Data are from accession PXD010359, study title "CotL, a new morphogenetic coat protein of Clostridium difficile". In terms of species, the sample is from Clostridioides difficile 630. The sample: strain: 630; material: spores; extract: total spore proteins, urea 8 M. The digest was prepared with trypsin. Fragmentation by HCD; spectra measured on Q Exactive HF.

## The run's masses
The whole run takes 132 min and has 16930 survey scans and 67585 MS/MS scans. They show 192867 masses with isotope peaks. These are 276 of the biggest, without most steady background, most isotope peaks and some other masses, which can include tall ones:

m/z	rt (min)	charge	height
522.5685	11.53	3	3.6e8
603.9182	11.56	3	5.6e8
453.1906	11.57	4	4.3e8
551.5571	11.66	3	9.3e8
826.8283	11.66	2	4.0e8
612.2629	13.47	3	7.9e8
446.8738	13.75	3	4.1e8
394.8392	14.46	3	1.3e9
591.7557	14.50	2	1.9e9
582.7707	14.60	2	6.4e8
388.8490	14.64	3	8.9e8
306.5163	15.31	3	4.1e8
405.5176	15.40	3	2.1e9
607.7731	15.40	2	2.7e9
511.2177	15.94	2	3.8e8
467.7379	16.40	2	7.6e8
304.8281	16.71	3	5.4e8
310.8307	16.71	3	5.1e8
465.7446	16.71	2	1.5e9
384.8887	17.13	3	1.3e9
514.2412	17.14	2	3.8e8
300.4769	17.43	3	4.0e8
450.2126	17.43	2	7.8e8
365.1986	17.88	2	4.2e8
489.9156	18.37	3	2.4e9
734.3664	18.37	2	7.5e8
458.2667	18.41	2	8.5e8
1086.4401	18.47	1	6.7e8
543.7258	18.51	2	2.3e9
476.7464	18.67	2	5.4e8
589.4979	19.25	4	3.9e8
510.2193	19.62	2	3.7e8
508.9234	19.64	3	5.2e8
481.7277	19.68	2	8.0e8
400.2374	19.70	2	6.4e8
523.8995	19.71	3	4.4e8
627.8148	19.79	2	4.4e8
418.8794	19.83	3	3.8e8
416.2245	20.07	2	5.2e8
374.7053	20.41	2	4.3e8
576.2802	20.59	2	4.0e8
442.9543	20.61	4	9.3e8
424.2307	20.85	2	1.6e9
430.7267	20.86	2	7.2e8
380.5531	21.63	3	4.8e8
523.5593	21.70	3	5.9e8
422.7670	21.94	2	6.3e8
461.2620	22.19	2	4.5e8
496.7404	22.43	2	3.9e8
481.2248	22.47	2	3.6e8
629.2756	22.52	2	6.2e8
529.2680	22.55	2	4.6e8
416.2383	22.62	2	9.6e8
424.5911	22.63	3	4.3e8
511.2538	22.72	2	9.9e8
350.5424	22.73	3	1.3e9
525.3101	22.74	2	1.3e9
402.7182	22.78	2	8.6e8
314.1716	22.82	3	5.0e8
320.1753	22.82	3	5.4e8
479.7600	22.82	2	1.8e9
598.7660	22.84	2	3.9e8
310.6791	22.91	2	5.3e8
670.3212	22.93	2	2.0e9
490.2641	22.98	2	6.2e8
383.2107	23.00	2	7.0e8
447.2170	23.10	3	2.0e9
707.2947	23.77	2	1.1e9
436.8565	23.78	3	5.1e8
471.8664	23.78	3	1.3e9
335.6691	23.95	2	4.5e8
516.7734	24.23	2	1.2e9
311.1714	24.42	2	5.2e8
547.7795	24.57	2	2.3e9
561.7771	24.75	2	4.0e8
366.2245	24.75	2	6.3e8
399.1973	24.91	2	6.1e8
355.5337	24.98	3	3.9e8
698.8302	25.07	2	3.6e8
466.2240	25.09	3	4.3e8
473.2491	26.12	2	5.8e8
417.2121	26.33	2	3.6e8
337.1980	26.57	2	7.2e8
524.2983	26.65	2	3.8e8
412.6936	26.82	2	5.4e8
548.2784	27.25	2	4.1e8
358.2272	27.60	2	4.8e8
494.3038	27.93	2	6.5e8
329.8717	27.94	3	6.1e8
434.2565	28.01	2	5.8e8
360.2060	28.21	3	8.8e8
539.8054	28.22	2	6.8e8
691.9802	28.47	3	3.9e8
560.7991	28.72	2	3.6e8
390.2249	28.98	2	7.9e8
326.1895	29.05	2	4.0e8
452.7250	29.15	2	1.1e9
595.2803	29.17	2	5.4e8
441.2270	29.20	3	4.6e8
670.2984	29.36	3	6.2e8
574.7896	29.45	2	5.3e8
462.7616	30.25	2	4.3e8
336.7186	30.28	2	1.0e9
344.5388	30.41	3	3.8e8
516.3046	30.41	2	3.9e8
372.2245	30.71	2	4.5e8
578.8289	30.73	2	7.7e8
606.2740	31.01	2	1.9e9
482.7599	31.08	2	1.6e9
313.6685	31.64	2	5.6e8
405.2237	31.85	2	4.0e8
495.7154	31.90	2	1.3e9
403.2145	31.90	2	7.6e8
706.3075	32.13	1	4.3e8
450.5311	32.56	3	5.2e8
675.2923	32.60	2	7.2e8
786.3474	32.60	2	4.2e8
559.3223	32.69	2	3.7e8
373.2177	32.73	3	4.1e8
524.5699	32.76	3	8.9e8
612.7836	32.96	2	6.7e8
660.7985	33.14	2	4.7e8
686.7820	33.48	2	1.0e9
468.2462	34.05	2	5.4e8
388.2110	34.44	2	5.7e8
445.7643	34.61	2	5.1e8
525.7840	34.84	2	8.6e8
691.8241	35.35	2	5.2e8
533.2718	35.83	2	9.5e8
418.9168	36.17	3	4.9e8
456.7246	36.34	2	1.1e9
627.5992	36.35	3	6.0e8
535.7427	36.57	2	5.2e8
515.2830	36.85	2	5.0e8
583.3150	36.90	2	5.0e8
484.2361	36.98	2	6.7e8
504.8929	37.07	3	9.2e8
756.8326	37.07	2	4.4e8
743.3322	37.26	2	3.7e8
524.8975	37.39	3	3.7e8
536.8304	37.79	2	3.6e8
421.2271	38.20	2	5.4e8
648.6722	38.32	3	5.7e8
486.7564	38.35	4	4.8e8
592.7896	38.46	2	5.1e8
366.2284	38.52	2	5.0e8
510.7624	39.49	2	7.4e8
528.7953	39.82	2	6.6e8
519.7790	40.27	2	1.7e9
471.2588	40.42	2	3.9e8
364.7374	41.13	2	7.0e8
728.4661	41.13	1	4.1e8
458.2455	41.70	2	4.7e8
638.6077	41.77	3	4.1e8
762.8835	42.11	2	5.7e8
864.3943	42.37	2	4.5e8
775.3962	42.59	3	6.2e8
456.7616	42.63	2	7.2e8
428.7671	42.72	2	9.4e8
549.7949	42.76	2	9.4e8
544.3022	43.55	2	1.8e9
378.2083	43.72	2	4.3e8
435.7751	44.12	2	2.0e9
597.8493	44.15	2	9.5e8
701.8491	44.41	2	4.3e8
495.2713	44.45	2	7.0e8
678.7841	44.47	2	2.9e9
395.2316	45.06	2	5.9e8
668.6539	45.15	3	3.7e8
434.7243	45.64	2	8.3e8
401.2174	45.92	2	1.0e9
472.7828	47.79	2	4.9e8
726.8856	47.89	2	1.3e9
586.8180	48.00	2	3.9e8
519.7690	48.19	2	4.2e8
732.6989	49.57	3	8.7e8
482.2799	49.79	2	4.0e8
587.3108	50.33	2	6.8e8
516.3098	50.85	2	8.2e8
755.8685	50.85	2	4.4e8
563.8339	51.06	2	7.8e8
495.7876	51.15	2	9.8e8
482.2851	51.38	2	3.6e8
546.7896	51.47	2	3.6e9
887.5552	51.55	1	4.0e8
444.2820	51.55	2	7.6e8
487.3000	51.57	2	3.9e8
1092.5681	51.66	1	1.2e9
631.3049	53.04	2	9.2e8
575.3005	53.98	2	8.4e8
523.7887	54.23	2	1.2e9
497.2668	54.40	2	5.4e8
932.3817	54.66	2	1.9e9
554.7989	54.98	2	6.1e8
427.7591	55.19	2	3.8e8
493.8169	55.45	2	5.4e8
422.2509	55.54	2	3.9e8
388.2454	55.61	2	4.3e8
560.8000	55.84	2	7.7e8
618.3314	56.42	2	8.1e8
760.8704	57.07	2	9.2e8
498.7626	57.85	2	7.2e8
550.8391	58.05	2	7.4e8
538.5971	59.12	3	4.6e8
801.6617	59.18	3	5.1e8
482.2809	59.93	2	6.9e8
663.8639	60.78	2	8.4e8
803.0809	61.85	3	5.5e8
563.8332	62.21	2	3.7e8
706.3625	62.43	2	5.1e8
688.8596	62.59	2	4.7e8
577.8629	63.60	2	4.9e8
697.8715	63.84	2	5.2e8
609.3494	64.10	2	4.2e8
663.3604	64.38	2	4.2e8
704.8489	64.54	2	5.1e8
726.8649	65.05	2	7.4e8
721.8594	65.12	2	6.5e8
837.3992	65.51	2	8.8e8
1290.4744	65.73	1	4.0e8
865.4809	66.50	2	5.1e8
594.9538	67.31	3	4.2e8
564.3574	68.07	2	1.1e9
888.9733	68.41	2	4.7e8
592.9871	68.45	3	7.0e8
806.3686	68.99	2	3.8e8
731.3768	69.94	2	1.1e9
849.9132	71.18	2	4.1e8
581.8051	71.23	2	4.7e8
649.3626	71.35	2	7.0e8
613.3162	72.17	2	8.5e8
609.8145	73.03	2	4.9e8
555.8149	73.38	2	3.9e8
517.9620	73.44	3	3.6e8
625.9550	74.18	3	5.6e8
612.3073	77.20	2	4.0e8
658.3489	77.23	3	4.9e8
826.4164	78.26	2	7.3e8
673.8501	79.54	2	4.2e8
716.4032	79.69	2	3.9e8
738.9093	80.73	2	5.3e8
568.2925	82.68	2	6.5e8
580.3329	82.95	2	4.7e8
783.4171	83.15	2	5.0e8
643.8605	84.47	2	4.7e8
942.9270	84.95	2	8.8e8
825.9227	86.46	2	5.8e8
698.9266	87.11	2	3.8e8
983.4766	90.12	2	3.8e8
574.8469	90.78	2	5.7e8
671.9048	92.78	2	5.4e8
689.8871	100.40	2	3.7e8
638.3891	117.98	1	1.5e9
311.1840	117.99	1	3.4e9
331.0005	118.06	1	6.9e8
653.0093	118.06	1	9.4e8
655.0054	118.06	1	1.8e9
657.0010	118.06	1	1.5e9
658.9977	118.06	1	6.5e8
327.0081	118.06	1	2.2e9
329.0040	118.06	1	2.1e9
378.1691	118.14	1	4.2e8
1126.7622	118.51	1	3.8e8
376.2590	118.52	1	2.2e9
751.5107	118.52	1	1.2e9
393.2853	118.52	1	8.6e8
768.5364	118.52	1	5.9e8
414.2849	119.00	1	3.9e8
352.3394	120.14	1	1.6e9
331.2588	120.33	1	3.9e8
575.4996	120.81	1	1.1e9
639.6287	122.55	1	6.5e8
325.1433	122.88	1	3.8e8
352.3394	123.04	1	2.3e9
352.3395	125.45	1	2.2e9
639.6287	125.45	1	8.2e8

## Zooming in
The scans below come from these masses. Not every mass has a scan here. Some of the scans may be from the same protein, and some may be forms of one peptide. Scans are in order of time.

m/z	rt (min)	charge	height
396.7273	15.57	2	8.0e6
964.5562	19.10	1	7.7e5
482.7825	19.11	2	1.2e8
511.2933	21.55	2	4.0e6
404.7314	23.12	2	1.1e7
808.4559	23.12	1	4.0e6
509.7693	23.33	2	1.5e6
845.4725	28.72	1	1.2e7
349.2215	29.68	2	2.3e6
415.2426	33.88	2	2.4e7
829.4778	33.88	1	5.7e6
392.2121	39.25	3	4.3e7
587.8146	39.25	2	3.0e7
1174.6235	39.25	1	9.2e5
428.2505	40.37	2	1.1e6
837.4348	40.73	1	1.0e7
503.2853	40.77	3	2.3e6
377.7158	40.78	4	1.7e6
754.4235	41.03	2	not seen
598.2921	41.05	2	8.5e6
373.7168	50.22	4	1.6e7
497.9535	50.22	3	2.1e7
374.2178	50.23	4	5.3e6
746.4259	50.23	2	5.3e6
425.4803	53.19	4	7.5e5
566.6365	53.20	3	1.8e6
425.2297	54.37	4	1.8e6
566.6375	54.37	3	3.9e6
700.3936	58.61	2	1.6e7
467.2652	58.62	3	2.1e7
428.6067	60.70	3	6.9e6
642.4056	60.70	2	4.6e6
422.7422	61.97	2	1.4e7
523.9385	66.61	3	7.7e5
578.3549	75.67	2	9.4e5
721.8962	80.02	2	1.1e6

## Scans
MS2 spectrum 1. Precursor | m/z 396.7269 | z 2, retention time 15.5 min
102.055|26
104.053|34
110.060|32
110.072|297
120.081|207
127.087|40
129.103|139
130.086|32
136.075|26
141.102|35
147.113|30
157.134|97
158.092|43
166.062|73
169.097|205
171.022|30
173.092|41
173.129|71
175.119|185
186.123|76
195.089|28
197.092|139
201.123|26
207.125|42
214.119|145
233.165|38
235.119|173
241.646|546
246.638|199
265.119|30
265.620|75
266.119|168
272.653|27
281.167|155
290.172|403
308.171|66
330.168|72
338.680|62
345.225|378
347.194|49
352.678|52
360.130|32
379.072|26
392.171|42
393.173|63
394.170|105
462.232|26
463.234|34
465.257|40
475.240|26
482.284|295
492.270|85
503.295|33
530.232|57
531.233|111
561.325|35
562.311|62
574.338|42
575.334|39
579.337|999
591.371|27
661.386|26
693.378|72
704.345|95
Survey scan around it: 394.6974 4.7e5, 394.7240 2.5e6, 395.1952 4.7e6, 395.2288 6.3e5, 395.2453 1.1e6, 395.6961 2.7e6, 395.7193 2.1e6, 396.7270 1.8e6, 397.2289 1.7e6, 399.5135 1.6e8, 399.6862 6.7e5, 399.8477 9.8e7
Top hit: VNPHGLR (0.99)
What each peak is: imm H = 110.072, y1-NH3 = 158.092, y1 = 175.119, a2 = 186.123, int(HG) = 195.089, b2-NH3 = 197.092, int(PH-CO) = 207.125, b2 = 214.119, int(PH) = 235.119, y4++ = 241.646, y5++ = 290.172, int(HGL) = 308.171, y6-NH3++ = 338.680, y3 = 345.225, y6++ = 347.194, y4-NH3 = 465.257, y4 = 482.284, y5-NH3 = 562.311, y5 = 579.337, y6 = 693.378

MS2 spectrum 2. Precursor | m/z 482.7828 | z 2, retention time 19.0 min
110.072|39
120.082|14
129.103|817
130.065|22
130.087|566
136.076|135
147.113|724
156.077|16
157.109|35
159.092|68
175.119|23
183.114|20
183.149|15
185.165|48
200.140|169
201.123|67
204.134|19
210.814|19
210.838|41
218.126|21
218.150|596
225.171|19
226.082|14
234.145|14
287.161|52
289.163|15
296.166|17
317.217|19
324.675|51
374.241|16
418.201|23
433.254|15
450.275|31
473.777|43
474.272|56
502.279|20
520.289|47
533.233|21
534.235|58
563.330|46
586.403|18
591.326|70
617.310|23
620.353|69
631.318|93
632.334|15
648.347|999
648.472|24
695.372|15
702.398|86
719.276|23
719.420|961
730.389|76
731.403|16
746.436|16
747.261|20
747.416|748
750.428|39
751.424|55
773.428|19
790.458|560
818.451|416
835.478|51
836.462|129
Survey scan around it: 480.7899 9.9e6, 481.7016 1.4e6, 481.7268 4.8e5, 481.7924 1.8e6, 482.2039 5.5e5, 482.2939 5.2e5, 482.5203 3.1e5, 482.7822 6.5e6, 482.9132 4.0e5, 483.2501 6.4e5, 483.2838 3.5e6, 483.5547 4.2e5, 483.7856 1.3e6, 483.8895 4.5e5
Top hit: RLYSAGVAK (0.99)
What each peak is: y1-H2O = 129.103, y1-NH3 = 130.087, imm Y = 136.076, y1 = 147.113, y2-H2O = 200.140, y2-NH3 = 201.123, y2 = 218.150, b5-H2O++ = 287.161, b5++ = 296.166, y3 = 317.217, b6++ = 324.675, y4 = 374.241, b3 = 433.254, prec-H2O++ = 473.777, prec-NH3++ = 474.272, b4-H2O = 502.279, b4 = 520.289, a5 = 563.330, b5 = 591.326, a6 = 620.353, b6-NH3 = 631.318, b6 = 648.347, y7 = 695.372, a7 = 719.420, b7-NH3 = 730.389, b7 = 747.416, a8 = 790.458, b8 = 818.451

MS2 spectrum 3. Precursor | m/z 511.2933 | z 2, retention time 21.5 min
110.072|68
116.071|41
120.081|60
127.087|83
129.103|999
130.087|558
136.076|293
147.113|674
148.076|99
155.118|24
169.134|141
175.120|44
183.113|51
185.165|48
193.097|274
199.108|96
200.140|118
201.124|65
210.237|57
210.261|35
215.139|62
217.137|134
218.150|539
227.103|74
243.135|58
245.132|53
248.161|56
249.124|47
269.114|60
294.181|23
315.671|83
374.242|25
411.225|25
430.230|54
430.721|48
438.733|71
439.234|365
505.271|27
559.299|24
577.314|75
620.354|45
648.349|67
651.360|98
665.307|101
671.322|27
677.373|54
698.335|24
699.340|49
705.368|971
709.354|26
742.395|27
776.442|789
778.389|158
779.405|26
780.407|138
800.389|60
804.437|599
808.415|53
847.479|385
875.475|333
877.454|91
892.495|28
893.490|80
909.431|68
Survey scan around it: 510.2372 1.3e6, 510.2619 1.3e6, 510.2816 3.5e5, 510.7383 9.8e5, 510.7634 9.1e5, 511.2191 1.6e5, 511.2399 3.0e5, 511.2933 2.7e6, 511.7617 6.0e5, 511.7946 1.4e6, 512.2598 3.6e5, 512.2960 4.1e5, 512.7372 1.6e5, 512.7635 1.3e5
Compared with scan 2, the neutral mass is about 57.02 Da heavier. Shared peaks include that scan's y1, y2 and y4. Moved by the same mass: that scan's b4 to 577.314, b5 to 648.349, b6 to 705.368, b7 to 804.437, b8 to 875.475.
Top hit: (+57.02)-RLYSAGVAK (0.50)
What each peak is: y1-H2O = 129.103, y1-NH3 = 130.087, imm Y = 136.076, y1 = 147.113, y2-H2O = 200.140, y2-NH3 = 201.124, y2 = 218.150, b5-H2O++ = 315.671, y4 = 374.242, b4-H2O = 559.299, b4 = 577.314, a5 = 620.354, b5 = 648.349, a6 = 677.373, b6 = 705.368, a7 = 776.442, b7 = 804.437, a8 = 847.479, b8 = 875.475

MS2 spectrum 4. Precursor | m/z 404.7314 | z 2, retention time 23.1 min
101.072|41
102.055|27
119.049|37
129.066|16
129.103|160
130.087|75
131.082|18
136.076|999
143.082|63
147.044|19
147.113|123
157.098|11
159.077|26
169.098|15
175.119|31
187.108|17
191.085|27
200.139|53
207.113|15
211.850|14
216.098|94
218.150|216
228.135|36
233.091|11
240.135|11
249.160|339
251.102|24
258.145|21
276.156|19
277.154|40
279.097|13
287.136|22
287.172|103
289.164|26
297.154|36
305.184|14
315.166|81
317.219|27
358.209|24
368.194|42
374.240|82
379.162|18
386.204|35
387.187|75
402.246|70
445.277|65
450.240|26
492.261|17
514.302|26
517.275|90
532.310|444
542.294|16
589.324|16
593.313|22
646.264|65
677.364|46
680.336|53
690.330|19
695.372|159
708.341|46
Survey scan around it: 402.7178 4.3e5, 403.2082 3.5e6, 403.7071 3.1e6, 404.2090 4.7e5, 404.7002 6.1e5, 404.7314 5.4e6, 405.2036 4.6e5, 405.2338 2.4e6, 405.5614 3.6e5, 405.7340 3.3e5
Relative to scan 2, this peptide measures about 156.10 Da lighter. Recurring here: scan 2's y1, y2, y3, y4 and y7. Shifted by that mass: scan 2's b3 to 277.154 (b2 here).
Top hit: LYSAGVAK (0.99)
What each peak is: int(AG-CO) = 101.072, int(AG) = 129.066, y1-H2O = 129.103, y1-NH3 = 130.087, int(SA-CO) = 131.082, imm Y = 136.076, y1 = 147.113, int(GV) = 157.098, int(SA) = 159.077, y2-H2O = 200.139, int(SAG) = 216.098, y2 = 218.150, int(AGV) = 228.135, int(YS-H2O) = 233.091, a2 = 249.160, int(YS) = 251.102, y6-NH3++ = 258.145, b2 = 277.154, int(SAGV) = 315.166, y3 = 317.219, y4 = 374.240, int(YSAG) = 379.162, y5 = 445.277, y6-H2O = 514.302, y6 = 532.310, y7-H2O = 677.364, y7 = 695.372

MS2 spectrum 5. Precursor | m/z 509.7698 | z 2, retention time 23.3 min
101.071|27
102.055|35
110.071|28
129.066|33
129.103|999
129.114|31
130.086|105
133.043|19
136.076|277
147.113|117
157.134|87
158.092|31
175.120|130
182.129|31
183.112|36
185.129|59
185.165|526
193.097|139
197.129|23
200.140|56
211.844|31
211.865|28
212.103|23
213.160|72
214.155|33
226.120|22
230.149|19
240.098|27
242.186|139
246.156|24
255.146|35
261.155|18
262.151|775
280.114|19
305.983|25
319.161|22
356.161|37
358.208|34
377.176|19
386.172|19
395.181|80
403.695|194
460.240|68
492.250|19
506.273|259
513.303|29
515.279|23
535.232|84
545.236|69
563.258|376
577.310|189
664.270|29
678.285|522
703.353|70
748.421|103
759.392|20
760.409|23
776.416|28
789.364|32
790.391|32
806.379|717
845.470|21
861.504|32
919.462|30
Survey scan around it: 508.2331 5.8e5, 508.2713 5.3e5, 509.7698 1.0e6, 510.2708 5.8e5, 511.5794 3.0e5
Top hit: VIKDWDSR (0.99)
What each peak is: imm R = 129.114, y1-NH3 = 158.092, y1 = 175.120, a2 = 185.165, b2 = 213.160, int(IK) = 242.186, y2 = 262.151, y3 = 377.176, y6-NH3++ = 395.181, y6++ = 403.695, y7++ = 460.240, int(KDWD) = 545.236, y4 = 563.258, y5 = 678.285, y6 = 806.379, y7 = 919.462

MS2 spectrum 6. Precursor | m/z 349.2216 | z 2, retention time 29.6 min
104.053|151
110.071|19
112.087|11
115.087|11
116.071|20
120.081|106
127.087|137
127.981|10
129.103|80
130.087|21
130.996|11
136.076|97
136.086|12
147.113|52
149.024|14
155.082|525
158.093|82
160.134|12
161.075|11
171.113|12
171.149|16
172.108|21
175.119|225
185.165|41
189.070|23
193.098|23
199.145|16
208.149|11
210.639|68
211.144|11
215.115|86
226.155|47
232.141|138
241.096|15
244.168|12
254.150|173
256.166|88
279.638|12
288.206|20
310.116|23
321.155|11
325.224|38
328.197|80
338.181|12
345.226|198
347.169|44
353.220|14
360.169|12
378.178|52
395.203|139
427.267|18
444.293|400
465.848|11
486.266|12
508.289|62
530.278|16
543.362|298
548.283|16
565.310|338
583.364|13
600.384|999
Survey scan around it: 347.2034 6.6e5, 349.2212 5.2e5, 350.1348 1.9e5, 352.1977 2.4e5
Top hit: PGVVIGR (0.99)
What each peak is: imm R-NH3 = 112.087, a2 = 127.087, b2 = 155.082, y1-NH3 = 158.093, int(IG) = 171.113, int(VV-CO) = 171.149, y1 = 175.119, int(VV) = 199.145, y2-NH3 = 215.115, a3 = 226.155, y2 = 232.141, b3 = 254.150, int(GVV) = 256.166, a4 = 325.224, y3-NH3 = 328.197, y3 = 345.226, b4 = 353.220, y4-NH3 = 427.267, y4 = 444.293, y5 = 543.362, y6 = 600.384

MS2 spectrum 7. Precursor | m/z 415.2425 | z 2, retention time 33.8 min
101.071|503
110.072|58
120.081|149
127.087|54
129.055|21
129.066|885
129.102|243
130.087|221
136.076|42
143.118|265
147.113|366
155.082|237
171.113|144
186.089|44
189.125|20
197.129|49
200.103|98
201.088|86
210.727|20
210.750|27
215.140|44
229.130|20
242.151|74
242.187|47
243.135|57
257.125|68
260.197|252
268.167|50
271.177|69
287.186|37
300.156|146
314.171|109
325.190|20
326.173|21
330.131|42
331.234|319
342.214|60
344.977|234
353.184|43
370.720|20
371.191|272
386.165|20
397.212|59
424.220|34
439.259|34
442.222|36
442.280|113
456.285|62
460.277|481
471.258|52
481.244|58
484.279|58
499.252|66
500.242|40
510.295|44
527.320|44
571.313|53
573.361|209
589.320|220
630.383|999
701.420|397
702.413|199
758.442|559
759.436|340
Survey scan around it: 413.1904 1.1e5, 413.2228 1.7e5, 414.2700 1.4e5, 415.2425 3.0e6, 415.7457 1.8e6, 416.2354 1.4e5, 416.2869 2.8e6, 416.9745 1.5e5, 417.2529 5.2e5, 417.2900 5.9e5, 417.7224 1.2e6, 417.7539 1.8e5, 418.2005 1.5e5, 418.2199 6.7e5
Top hit: AGAGIEALK (0.99)
What each peak is: a2 = 101.071, b2 = 129.066, y1-H2O = 129.102, y1-NH3 = 130.087, int(GI-CO) = 143.118, y1 = 147.113, int(GI) = 171.113, int(GAG) = 186.089, b3 = 200.103, int(EA) = 201.088, int(IE-CO) = 215.140, a4 = 229.130, int(AGI) = 242.151, y2-H2O = 242.187, int(IE) = 243.135, b4 = 257.125, y2 = 260.197, y5++ = 287.186, int(GIE) = 300.156, int(IEA) = 314.171, y3 = 331.234, y8-H2O++ = 370.720, int(AGIE) = 371.191, y4 = 460.277, a6 = 471.258, b6-H2O = 481.244, b6 = 499.252, y5 = 573.361, y6 = 630.383, y7 = 701.420, y8 = 758.442

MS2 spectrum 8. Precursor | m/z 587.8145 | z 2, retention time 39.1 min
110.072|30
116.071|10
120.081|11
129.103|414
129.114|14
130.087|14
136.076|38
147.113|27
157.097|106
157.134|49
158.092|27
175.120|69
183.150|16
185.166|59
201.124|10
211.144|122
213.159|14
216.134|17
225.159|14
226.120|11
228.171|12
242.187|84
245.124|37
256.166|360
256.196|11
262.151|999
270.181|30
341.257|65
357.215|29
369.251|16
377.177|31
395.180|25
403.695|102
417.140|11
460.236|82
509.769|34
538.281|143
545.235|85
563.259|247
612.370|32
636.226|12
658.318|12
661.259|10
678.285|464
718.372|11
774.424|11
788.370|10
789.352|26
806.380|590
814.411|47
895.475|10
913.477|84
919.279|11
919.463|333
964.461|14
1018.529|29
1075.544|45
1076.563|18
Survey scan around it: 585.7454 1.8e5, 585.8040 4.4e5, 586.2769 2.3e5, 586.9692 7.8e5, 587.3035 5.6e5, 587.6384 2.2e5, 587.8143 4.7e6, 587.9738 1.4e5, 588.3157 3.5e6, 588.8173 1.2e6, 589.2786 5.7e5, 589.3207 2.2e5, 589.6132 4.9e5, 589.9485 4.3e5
Compared with scan 5, this peptide measures about 156.09 Da heavier. Recurring here: that scan's y2, y3, y4, y5, y6, y6++, y7 and y7++. Moved by the same mass: that scan's b2 to 369.251 (b4 here).
Top hit: VGVIKDWDSR (0.99)
What each peak is: a2 = 129.103, imm R = 129.114, b2 = 157.097, y1-NH3 = 158.092, y1 = 175.120, int(VI-CO) = 185.166, int(VI) = 213.159, a3 = 228.171, int(IK) = 242.187, y2-NH3 = 245.124, b3 = 256.166, y2 = 262.151, int(GVI) = 270.181, a4 = 341.257, int(IKD) = 357.215, b4 = 369.251, y3 = 377.177, y6-NH3++ = 395.180, y6++ = 403.695, int(DWD) = 417.140, y7++ = 460.236, y8++ = 509.769, y9++ = 538.281, int(KDWD) = 545.235, y4 = 563.259, b6 = 612.370, y5-NH3 = 661.259, y5 = 678.285, y6-H2O = 788.370, y6-NH3 = 789.352, y6 = 806.380, b8-H2O = 895.475, b8 = 913.477, y7 = 919.463, y8 = 1018.529, y9 = 1075.544

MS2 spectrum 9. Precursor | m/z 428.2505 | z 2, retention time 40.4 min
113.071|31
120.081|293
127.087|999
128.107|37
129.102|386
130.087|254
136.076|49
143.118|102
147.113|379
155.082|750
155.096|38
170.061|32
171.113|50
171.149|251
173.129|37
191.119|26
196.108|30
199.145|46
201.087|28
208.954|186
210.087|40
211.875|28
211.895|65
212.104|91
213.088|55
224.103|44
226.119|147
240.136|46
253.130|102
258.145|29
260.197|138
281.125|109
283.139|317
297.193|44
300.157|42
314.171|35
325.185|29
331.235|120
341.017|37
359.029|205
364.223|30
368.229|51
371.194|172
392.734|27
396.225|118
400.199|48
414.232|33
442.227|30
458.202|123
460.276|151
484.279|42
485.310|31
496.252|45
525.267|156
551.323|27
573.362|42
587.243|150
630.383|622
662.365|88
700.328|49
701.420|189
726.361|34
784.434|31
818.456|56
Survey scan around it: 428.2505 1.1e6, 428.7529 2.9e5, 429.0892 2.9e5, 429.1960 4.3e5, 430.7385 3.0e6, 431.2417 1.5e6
Relative to scan 7, the neutral mass is about 26.02 Da heavier. The peaks in common include that scan's y1, y2, y3, y4, y5, y6 and y7. Moved by the same mass: that scan's b2 to 155.082, b3 to 226.119, b4 to 283.139, b6 to 525.267.
Top hit: (+26.02)-AGAGIEALK (0.85)
What each peak is: a2 = 127.087, y1-H2O = 129.102, y1-NH3 = 130.087, int(GI-CO) = 143.118, y1 = 147.113, b2 = 155.082, int(GI) = 171.113, int(EA) = 201.087, b3 = 226.119, y2 = 260.197, b4 = 283.139, int(GIE) = 300.157, int(IEA) = 314.171, y3 = 331.235, a5 = 368.229, int(AGIE) = 371.194, b5 = 396.225, y4 = 460.276, b6 = 525.267, y5 = 573.362, y6 = 630.383, y7 = 701.420

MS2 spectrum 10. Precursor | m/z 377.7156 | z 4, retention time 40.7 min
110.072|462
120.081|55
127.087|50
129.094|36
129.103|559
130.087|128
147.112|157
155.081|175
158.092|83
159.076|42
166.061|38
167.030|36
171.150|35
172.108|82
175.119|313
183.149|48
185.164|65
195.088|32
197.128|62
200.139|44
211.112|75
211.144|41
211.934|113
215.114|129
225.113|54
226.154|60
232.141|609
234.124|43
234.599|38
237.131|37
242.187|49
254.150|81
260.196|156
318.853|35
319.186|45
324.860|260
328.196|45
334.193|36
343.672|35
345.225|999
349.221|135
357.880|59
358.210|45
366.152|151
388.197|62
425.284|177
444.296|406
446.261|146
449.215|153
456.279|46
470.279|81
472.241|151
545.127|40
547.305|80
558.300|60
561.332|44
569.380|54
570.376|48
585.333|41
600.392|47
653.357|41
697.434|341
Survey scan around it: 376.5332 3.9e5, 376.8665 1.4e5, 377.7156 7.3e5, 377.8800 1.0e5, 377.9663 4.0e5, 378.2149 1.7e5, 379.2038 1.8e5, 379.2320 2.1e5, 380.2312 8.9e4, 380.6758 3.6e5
Against scan 6, the neutral mass is about 810.40 Da heavier. Shared peaks include scan 6's y1, y2, y3, y4 and y6.
Top hit: M(+15.99)DLHVAKPGVVIGR (0.90)
What each peak is: imm H = 110.072, int(PG-CO) = 127.087, int(PG) = 155.081, y1-NH3 = 158.092, y1 = 175.119, int(AK) = 200.139, y2-NH3 = 215.114, int(KP) = 226.154, y2 = 232.141, int(PGV) = 254.150, y3-NH3 = 328.196, y3 = 345.225, y7++ = 349.221, y4 = 444.296, b4-CH4SO = 449.215, y6 = 600.392, y7 = 697.434

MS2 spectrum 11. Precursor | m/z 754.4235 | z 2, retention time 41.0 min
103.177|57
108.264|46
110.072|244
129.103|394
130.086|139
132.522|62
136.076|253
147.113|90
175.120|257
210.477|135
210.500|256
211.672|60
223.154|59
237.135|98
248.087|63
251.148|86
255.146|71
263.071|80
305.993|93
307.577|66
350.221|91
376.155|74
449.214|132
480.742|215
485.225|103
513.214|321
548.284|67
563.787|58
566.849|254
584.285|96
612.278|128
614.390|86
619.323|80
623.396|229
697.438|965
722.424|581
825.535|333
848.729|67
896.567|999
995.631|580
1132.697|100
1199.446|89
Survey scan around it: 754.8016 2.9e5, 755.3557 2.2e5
Top hit: M(+15.99)DLHVAKPGVVIGR (0.99)
What each peak is: imm H = 110.072, y1 = 175.120, int(HV) = 237.135, b2 = 263.071, int(LHV) = 350.221, b3 = 376.155, b4-CH4SO = 449.214, b4 = 513.214, b5-CH4SO = 548.284, y11++ = 566.849, a5 = 584.285, b5 = 612.278, b6-CH4SO = 619.323, y12++ = 623.396, y7 = 697.438, prec-CH4SO++ = 722.424, y8 = 825.535, y9 = 896.567, y10 = 995.631, y11 = 1132.697

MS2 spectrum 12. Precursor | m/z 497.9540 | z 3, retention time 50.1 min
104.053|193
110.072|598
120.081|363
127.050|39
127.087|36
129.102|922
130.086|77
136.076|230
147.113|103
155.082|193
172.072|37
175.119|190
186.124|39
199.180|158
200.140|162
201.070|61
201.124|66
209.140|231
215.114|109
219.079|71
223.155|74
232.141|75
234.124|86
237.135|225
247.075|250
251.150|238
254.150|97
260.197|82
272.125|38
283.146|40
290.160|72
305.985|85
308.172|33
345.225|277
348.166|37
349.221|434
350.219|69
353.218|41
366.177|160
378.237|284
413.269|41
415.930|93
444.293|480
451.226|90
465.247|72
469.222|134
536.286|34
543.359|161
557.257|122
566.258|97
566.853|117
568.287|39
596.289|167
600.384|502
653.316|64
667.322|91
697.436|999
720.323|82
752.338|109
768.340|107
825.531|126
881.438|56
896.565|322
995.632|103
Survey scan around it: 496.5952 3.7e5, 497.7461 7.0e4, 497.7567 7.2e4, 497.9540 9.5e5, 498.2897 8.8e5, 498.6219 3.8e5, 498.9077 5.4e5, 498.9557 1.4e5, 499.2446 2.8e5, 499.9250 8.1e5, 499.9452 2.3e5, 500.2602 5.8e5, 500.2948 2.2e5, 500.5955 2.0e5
Relative to scan 11, the neutral mass is about 15.99 Da lighter. Shared peaks include that scan's y1, y7, y8, y9, y10 and y11++. Moved by the same mass: that scan's b2 to 247.075, b5 to 596.289.
Top hit: MDLHVAKPGVVIGR (0.99)
What each peak is: imm M = 104.053, imm H = 110.072, int(PG-CO) = 127.087, int(PG) = 155.082, y1 = 175.119, int(AK) = 200.140, int(HV-CO) = 209.140, y2-NH3 = 215.114, a2 = 219.079, int(LH-CO) = 223.155, y2 = 232.141, int(HV) = 237.135, b2 = 247.075, int(LH) = 251.150, int(PGV) = 254.150, int(HVA) = 308.172, y3 = 345.225, y7++ = 349.221, int(LHV) = 350.219, int(PGVV) = 353.218, int(DLH) = 366.177, y11+++ = 378.237, y8++ = 413.269, y12+++ = 415.930, y4 = 444.293, int(DLHV) = 465.247, y5 = 543.359, y11++ = 566.853, a5 = 568.287, b5 = 596.289, y6 = 600.384, b6 = 667.322, y7 = 697.436, y8 = 825.531, y9 = 896.565, y10 = 995.632

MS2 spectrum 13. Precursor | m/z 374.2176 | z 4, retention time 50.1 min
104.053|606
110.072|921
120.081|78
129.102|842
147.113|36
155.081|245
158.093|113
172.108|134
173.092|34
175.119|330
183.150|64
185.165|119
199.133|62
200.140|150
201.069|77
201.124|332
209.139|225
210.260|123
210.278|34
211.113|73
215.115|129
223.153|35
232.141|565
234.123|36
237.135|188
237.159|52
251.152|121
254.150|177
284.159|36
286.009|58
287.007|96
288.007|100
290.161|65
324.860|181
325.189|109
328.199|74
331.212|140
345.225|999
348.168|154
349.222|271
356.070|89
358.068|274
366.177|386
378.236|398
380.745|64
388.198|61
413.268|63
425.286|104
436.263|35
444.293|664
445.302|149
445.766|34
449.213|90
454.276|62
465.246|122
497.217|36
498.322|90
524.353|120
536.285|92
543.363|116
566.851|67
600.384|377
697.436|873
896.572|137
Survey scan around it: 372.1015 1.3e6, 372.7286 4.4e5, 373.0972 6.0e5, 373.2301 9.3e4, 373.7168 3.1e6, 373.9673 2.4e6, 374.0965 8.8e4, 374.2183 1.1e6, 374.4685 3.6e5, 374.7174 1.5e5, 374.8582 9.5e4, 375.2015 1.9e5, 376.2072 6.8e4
Top hit: MDLHVAKPGVVIGR at M+2 (0.99)
What each peak is: imm M = 104.053, imm H = 110.072, int(PG) = 155.081, y1-NH3 = 158.093, y1 = 175.119, int(AK) = 200.140, int(HV-CO) = 209.139, y2-NH3 = 215.115, y2 = 232.141, int(HV) = 237.135, int(LH) = 251.152, int(PGV) = 254.150, y3-NH3 = 328.199, y3 = 345.225, y7++ = 349.222, int(DLH) = 366.177, y11+++ = 378.236, y8++ = 413.268, y4 = 444.293, y13+++ = 454.276, int(DLHV) = 465.246, b4 = 497.217, y10++ = 498.322, y5 = 543.363, y11++ = 566.851, y6 = 600.384, y7 = 697.436, y9 = 896.572

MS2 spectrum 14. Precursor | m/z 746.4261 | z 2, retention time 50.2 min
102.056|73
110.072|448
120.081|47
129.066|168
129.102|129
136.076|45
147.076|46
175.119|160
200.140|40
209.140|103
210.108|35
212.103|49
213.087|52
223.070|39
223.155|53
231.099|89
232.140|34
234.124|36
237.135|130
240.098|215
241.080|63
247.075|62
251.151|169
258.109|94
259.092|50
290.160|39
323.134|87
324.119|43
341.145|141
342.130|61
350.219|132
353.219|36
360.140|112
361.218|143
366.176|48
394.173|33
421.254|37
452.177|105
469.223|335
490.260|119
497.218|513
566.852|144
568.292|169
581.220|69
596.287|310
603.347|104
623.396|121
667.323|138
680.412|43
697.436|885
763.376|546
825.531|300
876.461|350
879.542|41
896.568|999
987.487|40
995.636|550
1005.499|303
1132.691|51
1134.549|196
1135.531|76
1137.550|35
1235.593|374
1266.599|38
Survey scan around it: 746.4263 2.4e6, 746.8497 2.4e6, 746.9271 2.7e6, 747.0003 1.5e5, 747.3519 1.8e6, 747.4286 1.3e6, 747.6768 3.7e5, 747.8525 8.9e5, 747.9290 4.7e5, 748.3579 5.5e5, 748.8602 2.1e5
The same neutral mass as scan 12, at another charge and at about the same time. Shared peaks include that scan's b6, y1, y2, y7, y8, y9, y10 and y11++.
Top hit: MDLHVAKPGVVIGR (0.99)
What each peak is: imm H = 110.072, y1 = 175.119, int(AK) = 200.140, int(HV-CO) = 209.140, int(LH-CO) = 223.155, y2 = 232.140, int(HV) = 237.135, b2 = 247.075, int(LH) = 251.151, int(LHV) = 350.219, int(PGVV) = 353.219, int(DLH) = 366.176, int(LHVA) = 421.254, a4 = 469.223, b4 = 497.218, y11++ = 566.852, a5 = 568.292, b5 = 596.287, y12++ = 623.396, b6 = 667.323, y7-NH3 = 680.412, y7 = 697.436, y8 = 825.531, y9-NH3 = 879.542, y9 = 896.568, y10 = 995.636, y11 = 1132.691
Another precursor seems to contribute: EQTEEIC(+57.02)LESVR (2+), giving b2 = 258.109, y3 = 361.218, y4 = 490.260, y5 = 603.347, y6 = 763.376, y7 = 876.461, y8 = 1005.499, y9 = 1134.549, y10 = 1235.593

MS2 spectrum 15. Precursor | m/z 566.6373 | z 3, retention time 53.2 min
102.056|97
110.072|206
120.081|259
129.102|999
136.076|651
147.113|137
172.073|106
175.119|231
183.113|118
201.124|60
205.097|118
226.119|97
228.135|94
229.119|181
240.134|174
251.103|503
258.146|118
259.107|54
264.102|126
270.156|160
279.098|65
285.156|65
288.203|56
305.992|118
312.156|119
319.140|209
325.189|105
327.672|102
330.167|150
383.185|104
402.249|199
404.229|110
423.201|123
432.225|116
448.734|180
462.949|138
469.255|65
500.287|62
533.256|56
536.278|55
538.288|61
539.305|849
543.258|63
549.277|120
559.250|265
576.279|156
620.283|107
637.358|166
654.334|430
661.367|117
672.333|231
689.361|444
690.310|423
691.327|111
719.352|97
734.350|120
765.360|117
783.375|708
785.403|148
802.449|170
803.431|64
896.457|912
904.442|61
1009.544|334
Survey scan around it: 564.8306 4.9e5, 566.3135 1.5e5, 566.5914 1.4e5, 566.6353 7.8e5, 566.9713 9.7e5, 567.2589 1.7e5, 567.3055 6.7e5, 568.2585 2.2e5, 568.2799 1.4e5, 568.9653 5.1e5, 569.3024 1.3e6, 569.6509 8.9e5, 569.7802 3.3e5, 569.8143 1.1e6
Top hit: KEFGNLLLEDHNIR (0.99)
What each peak is: imm E = 102.056, imm H = 110.072, imm F = 120.081, int(GN) = 172.073, y1 = 175.119, int(FG) = 205.097, int(NL) = 228.135, b2-H2O = 240.134, b2 = 258.146, y4++ = 270.156, int(GNL) = 285.156, y2 = 288.203, int(FGN) = 319.140, y5++ = 327.672, y6-H2O++ = 383.185, y3 = 402.249, int(FGNL) = 432.225, y7++ = 448.734, y4 = 539.305, b5-NH3 = 559.250, b5 = 576.279, y5 = 654.334, a6 = 661.367, b6-NH3 = 672.333, b6 = 689.361, y6-H2O = 765.360, y6 = 783.375, y13++ = 785.403, b7 = 802.449, y7 = 896.457, y8 = 1009.544

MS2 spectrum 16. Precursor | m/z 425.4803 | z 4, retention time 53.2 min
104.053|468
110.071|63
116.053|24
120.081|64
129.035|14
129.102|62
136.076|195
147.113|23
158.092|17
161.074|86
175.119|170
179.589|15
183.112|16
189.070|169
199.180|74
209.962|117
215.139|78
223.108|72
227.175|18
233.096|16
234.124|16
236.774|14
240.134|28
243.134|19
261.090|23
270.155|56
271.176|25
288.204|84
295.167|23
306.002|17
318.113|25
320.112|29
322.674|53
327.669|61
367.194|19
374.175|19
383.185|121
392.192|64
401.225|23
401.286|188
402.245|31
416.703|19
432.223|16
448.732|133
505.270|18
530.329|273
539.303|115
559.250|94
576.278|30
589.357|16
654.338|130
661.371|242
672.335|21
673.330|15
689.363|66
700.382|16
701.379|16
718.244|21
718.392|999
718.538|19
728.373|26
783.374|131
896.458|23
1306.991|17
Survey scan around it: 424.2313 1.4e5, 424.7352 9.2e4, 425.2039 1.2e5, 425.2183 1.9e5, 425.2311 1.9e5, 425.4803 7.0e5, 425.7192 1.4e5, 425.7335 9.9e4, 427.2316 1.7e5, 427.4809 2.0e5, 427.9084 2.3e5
Top hit: KEFGNLLLEDHNIR at M+1 (0.99)
What each peak is: imm H = 110.071, imm F = 120.081, y1-NH3 = 158.092, y1 = 175.119, b4-NH3++ = 223.108, b2-H2O = 240.134, y4++ = 270.155, y2-NH3 = 271.176, y2 = 288.204, y5++ = 327.669, y6-H2O++ = 383.185, y6++ = 392.192, y3 = 402.245, int(FGNL) = 432.223, y7++ = 448.732, y8++ = 505.270, y4 = 539.303, b5-NH3 = 559.250, b5 = 576.278, y5 = 654.338, a6 = 661.371, b6-NH3 = 672.335, b6 = 689.363, y6 = 783.374, y7 = 896.458

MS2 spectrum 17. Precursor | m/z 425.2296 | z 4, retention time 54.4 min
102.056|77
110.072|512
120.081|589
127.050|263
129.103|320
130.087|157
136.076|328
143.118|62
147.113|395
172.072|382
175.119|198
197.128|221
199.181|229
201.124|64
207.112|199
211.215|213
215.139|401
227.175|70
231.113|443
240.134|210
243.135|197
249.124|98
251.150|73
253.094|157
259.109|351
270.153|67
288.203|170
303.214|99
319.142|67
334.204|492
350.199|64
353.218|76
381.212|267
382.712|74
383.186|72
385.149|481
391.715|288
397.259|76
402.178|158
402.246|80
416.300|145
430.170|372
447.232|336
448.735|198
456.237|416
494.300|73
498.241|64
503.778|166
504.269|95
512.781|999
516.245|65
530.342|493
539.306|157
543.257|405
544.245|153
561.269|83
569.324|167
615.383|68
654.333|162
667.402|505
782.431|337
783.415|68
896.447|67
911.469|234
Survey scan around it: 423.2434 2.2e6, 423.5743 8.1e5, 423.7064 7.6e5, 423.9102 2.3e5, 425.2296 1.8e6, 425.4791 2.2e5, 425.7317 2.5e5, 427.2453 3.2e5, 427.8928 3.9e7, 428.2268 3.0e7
Top hit: EFGNLLLEDHNIRK (0.99)
What each peak is: a1 = 102.056, imm H = 110.072, imm F = 120.081, y1-H2O = 129.103, y1-NH3 = 130.087, y1 = 147.113, int(GN) = 172.072, int(LL-CO) = 199.181, int(LE-CO) = 215.139, int(LL) = 227.175, int(LE) = 243.135, a2 = 249.124, int(DH) = 253.094, b2-H2O = 259.109, y2 = 303.214, int(FGN) = 319.142, y5++ = 334.204, y6-H2O++ = 382.712, y6++ = 391.715, y3 = 416.300, b4-H2O = 430.170, y7-H2O++ = 447.232, y7++ = 456.237, y8-H2O++ = 503.778, y8-NH3++ = 504.269, y8++ = 512.781, y4 = 530.342, b5-H2O = 543.257, b5-NH3 = 544.245, b5 = 561.269, y9++ = 569.324, y5 = 667.402, y6 = 782.431, y7 = 911.469

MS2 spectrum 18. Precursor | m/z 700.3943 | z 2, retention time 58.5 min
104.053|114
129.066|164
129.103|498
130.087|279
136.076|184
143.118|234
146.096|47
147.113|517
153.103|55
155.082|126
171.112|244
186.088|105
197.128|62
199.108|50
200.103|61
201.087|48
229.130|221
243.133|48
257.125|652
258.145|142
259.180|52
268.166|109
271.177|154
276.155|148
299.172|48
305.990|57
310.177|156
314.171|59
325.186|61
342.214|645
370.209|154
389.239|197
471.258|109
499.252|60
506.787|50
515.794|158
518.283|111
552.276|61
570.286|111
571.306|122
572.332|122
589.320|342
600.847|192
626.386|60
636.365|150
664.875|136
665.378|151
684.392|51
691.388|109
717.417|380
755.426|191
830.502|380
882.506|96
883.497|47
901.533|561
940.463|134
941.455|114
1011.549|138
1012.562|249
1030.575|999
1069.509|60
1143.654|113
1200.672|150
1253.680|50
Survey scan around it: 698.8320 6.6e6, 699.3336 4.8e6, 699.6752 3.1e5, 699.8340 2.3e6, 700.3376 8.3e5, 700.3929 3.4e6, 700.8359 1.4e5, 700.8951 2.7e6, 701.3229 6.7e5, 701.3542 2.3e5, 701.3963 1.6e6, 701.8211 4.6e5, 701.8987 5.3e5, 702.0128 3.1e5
Compared with scan 7, the neutral mass is about 570.30 Da heavier. Recurring here: that scan's b2, b3, b4, b6 and y1. Shifted by that mass, divided by the ion's charge: scan 7's y2 to 830.502 (y7 here), y3 to 901.533 (y8 here), y4 to 1030.575 (y9 here), y5 to 1143.654 (y10 here), y5++ to 572.332 (y10++ here).
Top hit: AGAGIEALKAELEK (0.99)
What each peak is: b2 = 129.066, y1-H2O = 129.103, y1-NH3 = 130.087, int(GI-CO) = 143.118, y1 = 147.113, int(GI) = 171.112, int(GAG) = 186.088, b3 = 200.103, int(EA) = 201.087, a4 = 229.130, int(IE) = 243.133, b4 = 257.125, y2-H2O = 258.145, y2 = 276.155, int(GAGI) = 299.172, int(IEA) = 314.171, a5 = 342.214, b5 = 370.209, y3 = 389.239, a6 = 471.258, b6 = 499.252, y9-H2O++ = 506.787, y9++ = 515.794, y4 = 518.283, b7-H2O = 552.276, b7 = 570.286, y5-H2O = 571.306, y10++ = 572.332, y5 = 589.320, y11++ = 600.847, y12++ = 636.365, y13++ = 664.875, y13++ isotope = 665.378, prec-H2O++ = 691.388, y6 = 717.417, y7 = 830.502, b10 = 882.506, y8 = 901.533, b11 = 1011.549, y9-H2O = 1012.562, y9 = 1030.575, y10 = 1143.654, b13 = 1253.680

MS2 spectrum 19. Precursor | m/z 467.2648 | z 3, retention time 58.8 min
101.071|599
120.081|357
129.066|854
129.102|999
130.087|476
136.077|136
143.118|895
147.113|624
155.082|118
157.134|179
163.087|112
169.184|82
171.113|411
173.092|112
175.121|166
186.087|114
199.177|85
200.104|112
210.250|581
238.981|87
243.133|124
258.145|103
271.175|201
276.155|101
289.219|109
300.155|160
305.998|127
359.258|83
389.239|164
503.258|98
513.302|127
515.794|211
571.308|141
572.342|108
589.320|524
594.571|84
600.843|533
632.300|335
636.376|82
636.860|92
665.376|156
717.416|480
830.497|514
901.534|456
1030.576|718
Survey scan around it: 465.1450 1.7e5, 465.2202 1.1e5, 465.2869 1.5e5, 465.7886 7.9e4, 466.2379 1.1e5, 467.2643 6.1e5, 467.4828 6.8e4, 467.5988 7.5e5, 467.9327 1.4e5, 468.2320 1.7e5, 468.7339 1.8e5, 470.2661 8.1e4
The same neutral mass as scan 18, in a different charge state and at about the same time. The peaks in common include scan 18's y5, y6, y7, y8, y9, y9++, y10++ and y11++.
Top hit: AGAGIEALKAELEK (0.99)
What each peak is: a2 = 101.071, b2 = 129.066, y1-H2O = 129.102, y1-NH3 = 130.087, int(GI-CO) = 143.118, y1 = 147.113, int(GI) = 171.113, int(GAG) = 186.087, b3 = 200.104, int(IE) = 243.133, y2-H2O = 258.145, y2 = 276.155, int(GIE) = 300.155, y3 = 389.239, y9++ = 515.794, y5-H2O = 571.308, y10++ = 572.342, y5 = 589.320, y11++ = 600.843, y6 = 717.416, y7 = 830.497, y8 = 901.534, y9 = 1030.576

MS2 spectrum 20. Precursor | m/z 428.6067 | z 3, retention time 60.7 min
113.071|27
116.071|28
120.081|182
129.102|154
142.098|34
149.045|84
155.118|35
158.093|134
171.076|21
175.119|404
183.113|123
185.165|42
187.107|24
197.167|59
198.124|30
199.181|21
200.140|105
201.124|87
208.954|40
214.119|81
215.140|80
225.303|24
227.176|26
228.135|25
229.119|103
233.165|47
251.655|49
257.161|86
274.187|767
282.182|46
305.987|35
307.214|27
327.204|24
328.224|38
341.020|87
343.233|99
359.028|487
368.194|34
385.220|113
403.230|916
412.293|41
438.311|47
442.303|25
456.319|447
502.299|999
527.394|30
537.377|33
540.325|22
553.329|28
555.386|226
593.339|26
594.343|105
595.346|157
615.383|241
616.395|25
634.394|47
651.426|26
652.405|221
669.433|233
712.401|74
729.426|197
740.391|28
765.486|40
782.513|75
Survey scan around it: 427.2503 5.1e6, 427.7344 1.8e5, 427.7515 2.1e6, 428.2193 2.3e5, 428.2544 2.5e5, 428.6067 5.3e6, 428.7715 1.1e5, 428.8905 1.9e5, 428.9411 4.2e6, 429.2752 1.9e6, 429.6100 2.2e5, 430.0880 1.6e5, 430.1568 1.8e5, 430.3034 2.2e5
Top hit: KTIIVNIVEVR (0.99)
What each peak is: y1-NH3 = 158.093, y1 = 175.119, int(II-CO) = 199.181, int(NI-CO) = 200.140, int(VE-CO) = 201.124, int(VN) = 214.119, int(TI) = 215.140, int(II) = 227.176, int(NI) = 228.135, int(VE) = 229.119, y4++ = 251.655, y2-NH3 = 257.161, y2 = 274.187, int(IVN) = 327.204, int(TII) = 328.224, b3 = 343.233, y3-H2O = 385.220, y3 = 403.230, b4-H2O = 438.311, b4 = 456.319, y4 = 502.299, a5 = 527.394, b5-H2O = 537.377, b5 = 555.386, y5 = 615.383, b6-H2O = 651.426, b6-NH3 = 652.405, b6 = 669.433, y6-NH3 = 712.401, y6 = 729.426, b7-NH3 = 765.486, b7 = 782.513

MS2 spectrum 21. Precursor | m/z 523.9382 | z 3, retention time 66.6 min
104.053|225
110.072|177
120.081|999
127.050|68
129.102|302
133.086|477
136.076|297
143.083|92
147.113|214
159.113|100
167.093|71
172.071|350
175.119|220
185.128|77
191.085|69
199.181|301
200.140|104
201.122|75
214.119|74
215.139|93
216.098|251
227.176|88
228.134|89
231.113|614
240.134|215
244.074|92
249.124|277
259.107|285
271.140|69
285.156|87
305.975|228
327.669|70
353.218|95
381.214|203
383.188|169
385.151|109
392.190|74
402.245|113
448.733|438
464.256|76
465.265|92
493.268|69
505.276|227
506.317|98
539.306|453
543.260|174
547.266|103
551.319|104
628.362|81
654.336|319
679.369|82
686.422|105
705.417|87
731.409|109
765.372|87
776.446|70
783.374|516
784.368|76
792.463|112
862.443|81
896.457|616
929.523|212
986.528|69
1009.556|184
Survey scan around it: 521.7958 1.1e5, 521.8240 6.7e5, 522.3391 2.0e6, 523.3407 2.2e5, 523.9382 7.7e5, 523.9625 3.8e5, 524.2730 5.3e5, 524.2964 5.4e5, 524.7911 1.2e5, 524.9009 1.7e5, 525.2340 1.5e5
Compared with scan 17, this peptide measures about 128.10 Da lighter. Shifted by that mass, divided by the ion's charge: scan 17's y2 to 175.119 (y1 here), y4 to 402.245 (y3 here), y5 to 539.306 (y4 here), y6 to 654.336 (y5 here), y6++ to 327.669 (y5++ here).
Top hit: EFGNLLLEDHNIR (0.99)
What each peak is: imm H = 110.072, imm F = 120.081, int(GN) = 172.071, y1 = 175.119, int(LL-CO) = 199.181, int(NL-CO) = 200.140, int(LL) = 227.176, int(NL) = 228.134, a2 = 249.124, b2-H2O = 259.107, int(GNL) = 285.156, y5++ = 327.669, y6-H2O++ = 383.188, y6++ = 392.190, y3 = 402.245, y7++ = 448.733, y8++ = 505.276, y4 = 539.306, b5-H2O = 543.260, y5 = 654.336, y6-H2O = 765.372, y6 = 783.374, y7 = 896.457
Another precursor seems to contribute: VSQVNIHIQGISFK (3+), giving y1 = 147.113, y3 = 381.214, y5 = 551.319, y7 = 792.463, y8 = 929.523

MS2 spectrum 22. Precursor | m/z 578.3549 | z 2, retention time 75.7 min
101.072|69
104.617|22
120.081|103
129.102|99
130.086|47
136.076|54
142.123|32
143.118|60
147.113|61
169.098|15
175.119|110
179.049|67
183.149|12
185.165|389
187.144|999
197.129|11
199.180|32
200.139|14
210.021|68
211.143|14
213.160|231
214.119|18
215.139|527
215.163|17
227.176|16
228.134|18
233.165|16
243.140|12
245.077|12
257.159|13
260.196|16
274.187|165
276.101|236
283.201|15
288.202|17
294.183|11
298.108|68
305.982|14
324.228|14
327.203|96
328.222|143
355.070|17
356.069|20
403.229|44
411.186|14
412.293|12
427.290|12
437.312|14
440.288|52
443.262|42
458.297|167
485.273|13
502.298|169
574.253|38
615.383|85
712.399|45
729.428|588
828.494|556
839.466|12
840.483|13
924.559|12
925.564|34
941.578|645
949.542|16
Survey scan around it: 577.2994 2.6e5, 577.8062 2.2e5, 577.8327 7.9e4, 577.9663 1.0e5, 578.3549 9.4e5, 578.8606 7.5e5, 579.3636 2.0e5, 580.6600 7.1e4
Compared with scan 20, this peptide measures about 128.10 Da lighter. Shared peaks include that scan's y1, y2, y3, y4, y5 and y6. Moved by the same mass: that scan's b4 to 328.222 (b3 here), b5 to 427.290 (b4 here).
Top hit: TIIVNIVEVR (0.90)
What each peak is: y1 = 175.119, int(IV-CO) = 185.165, a2 = 187.144, b2-H2O = 197.129, int(II-CO) = 199.180, int(NI-CO) = 200.139, int(IV) = 213.160, int(VN) = 214.119, b2 = 215.139, int(II) = 227.176, int(NI) = 228.134, y2-NH3 = 257.159, y2 = 274.187, int(IVN) = 327.203, b3 = 328.222, y3 = 403.229, b4 = 427.290, int(IIVN) = 440.288, y4-NH3 = 485.273, y4 = 502.298, y5 = 615.383, y6-NH3 = 712.399, y6 = 729.428, y7 = 828.494, y8-NH3 = 924.559, y8 = 941.578

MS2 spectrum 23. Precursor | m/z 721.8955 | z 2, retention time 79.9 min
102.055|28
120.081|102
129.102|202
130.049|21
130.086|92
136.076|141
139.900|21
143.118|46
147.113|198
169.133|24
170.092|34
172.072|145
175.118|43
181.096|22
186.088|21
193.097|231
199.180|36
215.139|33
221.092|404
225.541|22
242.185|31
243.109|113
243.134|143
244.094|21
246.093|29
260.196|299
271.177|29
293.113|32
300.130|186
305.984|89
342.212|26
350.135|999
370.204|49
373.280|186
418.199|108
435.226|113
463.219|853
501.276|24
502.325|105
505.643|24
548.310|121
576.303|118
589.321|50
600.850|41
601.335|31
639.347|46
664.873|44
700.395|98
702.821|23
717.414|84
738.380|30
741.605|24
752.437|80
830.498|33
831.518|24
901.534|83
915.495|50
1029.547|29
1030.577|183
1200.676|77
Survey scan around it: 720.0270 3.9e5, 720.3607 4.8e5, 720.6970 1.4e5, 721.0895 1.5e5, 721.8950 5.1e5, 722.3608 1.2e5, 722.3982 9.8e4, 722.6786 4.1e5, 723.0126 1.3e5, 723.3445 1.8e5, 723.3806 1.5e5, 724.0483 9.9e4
Compared with scan 18, this peptide measures about 43.00 Da heavier. The peaks in common include that scan's y1, y5, y6, y7, y8, y9, y11++ and y13++. Moved by the same mass: scan 18's b2 to 172.072, b3 to 243.109, b4 to 300.130.
Top hit: (+43.01)-AGAGIEALKAELEK (0.75) or (+43.01)-AGAGIEALKAEELK (0.05)
These differ by one swap of neighbours.
What each peak is for the first candidate: imm E = 102.055, y1-H2O = 129.102, y1-NH3 = 130.086, y1 = 147.113, b2 = 172.072, int(GAG) = 186.088, b3 = 243.109, b4 = 300.130, y5 = 589.321, y11++ = 600.850, y13++ = 664.873, y6 = 717.414, y7 = 830.498, y8 = 901.534, y9 = 1030.577, y11 = 1200.676

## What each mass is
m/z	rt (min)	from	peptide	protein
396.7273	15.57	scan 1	VNPHGLR	rpsC
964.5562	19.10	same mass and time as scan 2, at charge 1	RLYSAGVAK	rpsC
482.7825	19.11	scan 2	RLYSAGVAK	rpsC
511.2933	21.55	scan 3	(+57.02)-RLYSAGVAK (uncertain)	rpsC, if the peptide is right
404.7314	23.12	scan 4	LYSAGVAK	rpsC
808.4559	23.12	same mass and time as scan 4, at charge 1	LYSAGVAK	rpsC
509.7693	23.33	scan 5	VIKDWDSR	rpsC
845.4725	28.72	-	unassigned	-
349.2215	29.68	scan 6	PGVVIGR	rpsC
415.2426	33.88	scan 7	AGAGIEALK	rpsC
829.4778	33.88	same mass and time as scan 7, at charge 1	AGAGIEALK	rpsC
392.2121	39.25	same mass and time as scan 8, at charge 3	VGVIKDWDSR	rpsC
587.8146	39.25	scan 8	VGVIKDWDSR	rpsC
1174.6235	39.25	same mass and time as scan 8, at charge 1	VGVIKDWDSR	rpsC
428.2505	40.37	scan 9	(+26.02)-AGAGIEALK	rpsC
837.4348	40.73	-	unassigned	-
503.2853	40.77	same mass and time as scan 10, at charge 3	M(+15.99)DLHVAKPGVVIGR	rpsC
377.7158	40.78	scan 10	M(+15.99)DLHVAKPGVVIGR	rpsC
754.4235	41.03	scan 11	M(+15.99)DLHVAKPGVVIGR	rpsC
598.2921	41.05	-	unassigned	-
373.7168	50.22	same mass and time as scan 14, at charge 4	MDLHVAKPGVVIGR	rpsC
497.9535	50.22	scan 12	MDLHVAKPGVVIGR	rpsC
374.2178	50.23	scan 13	MDLHVAKPGVVIGR at M+2	rpsC
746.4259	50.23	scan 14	MDLHVAKPGVVIGR	rpsC
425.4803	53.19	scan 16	KEFGNLLLEDHNIR at M+1	rpsC
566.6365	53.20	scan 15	KEFGNLLLEDHNIR	rpsC
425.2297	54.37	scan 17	EFGNLLLEDHNIRK	rpsC
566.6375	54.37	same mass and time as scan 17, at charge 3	EFGNLLLEDHNIRK	rpsC
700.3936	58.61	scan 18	AGAGIEALKAELEK	rpsC
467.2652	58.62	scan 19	AGAGIEALKAELEK	rpsC
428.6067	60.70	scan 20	KTIIVNIVEVR	rpsC
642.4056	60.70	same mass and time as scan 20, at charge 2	KTIIVNIVEVR	rpsC
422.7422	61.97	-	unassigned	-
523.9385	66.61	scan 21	EFGNLLLEDHNIR	rpsC
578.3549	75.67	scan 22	TIIVNIVEVR	rpsC
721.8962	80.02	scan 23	(+43.01)-AGAGIEALKAELEK (uncertain)	rpsC, if the peptide is right

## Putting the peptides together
- Scans 1, 2, 4, 5, 6, 7, 8, 9, 10, 11, 12, 13, 14, 15, 16, 17, 18, 19, 20, 21 and 22: 14 peptides of Small ribosomal subunit protein uS3 (rpsC, Q18CG5). These scans cover residues 5-21, 28-42, 47-55, 67-94 and 98-108 of its 271 residues. Scans 3 and 23 may belong here too.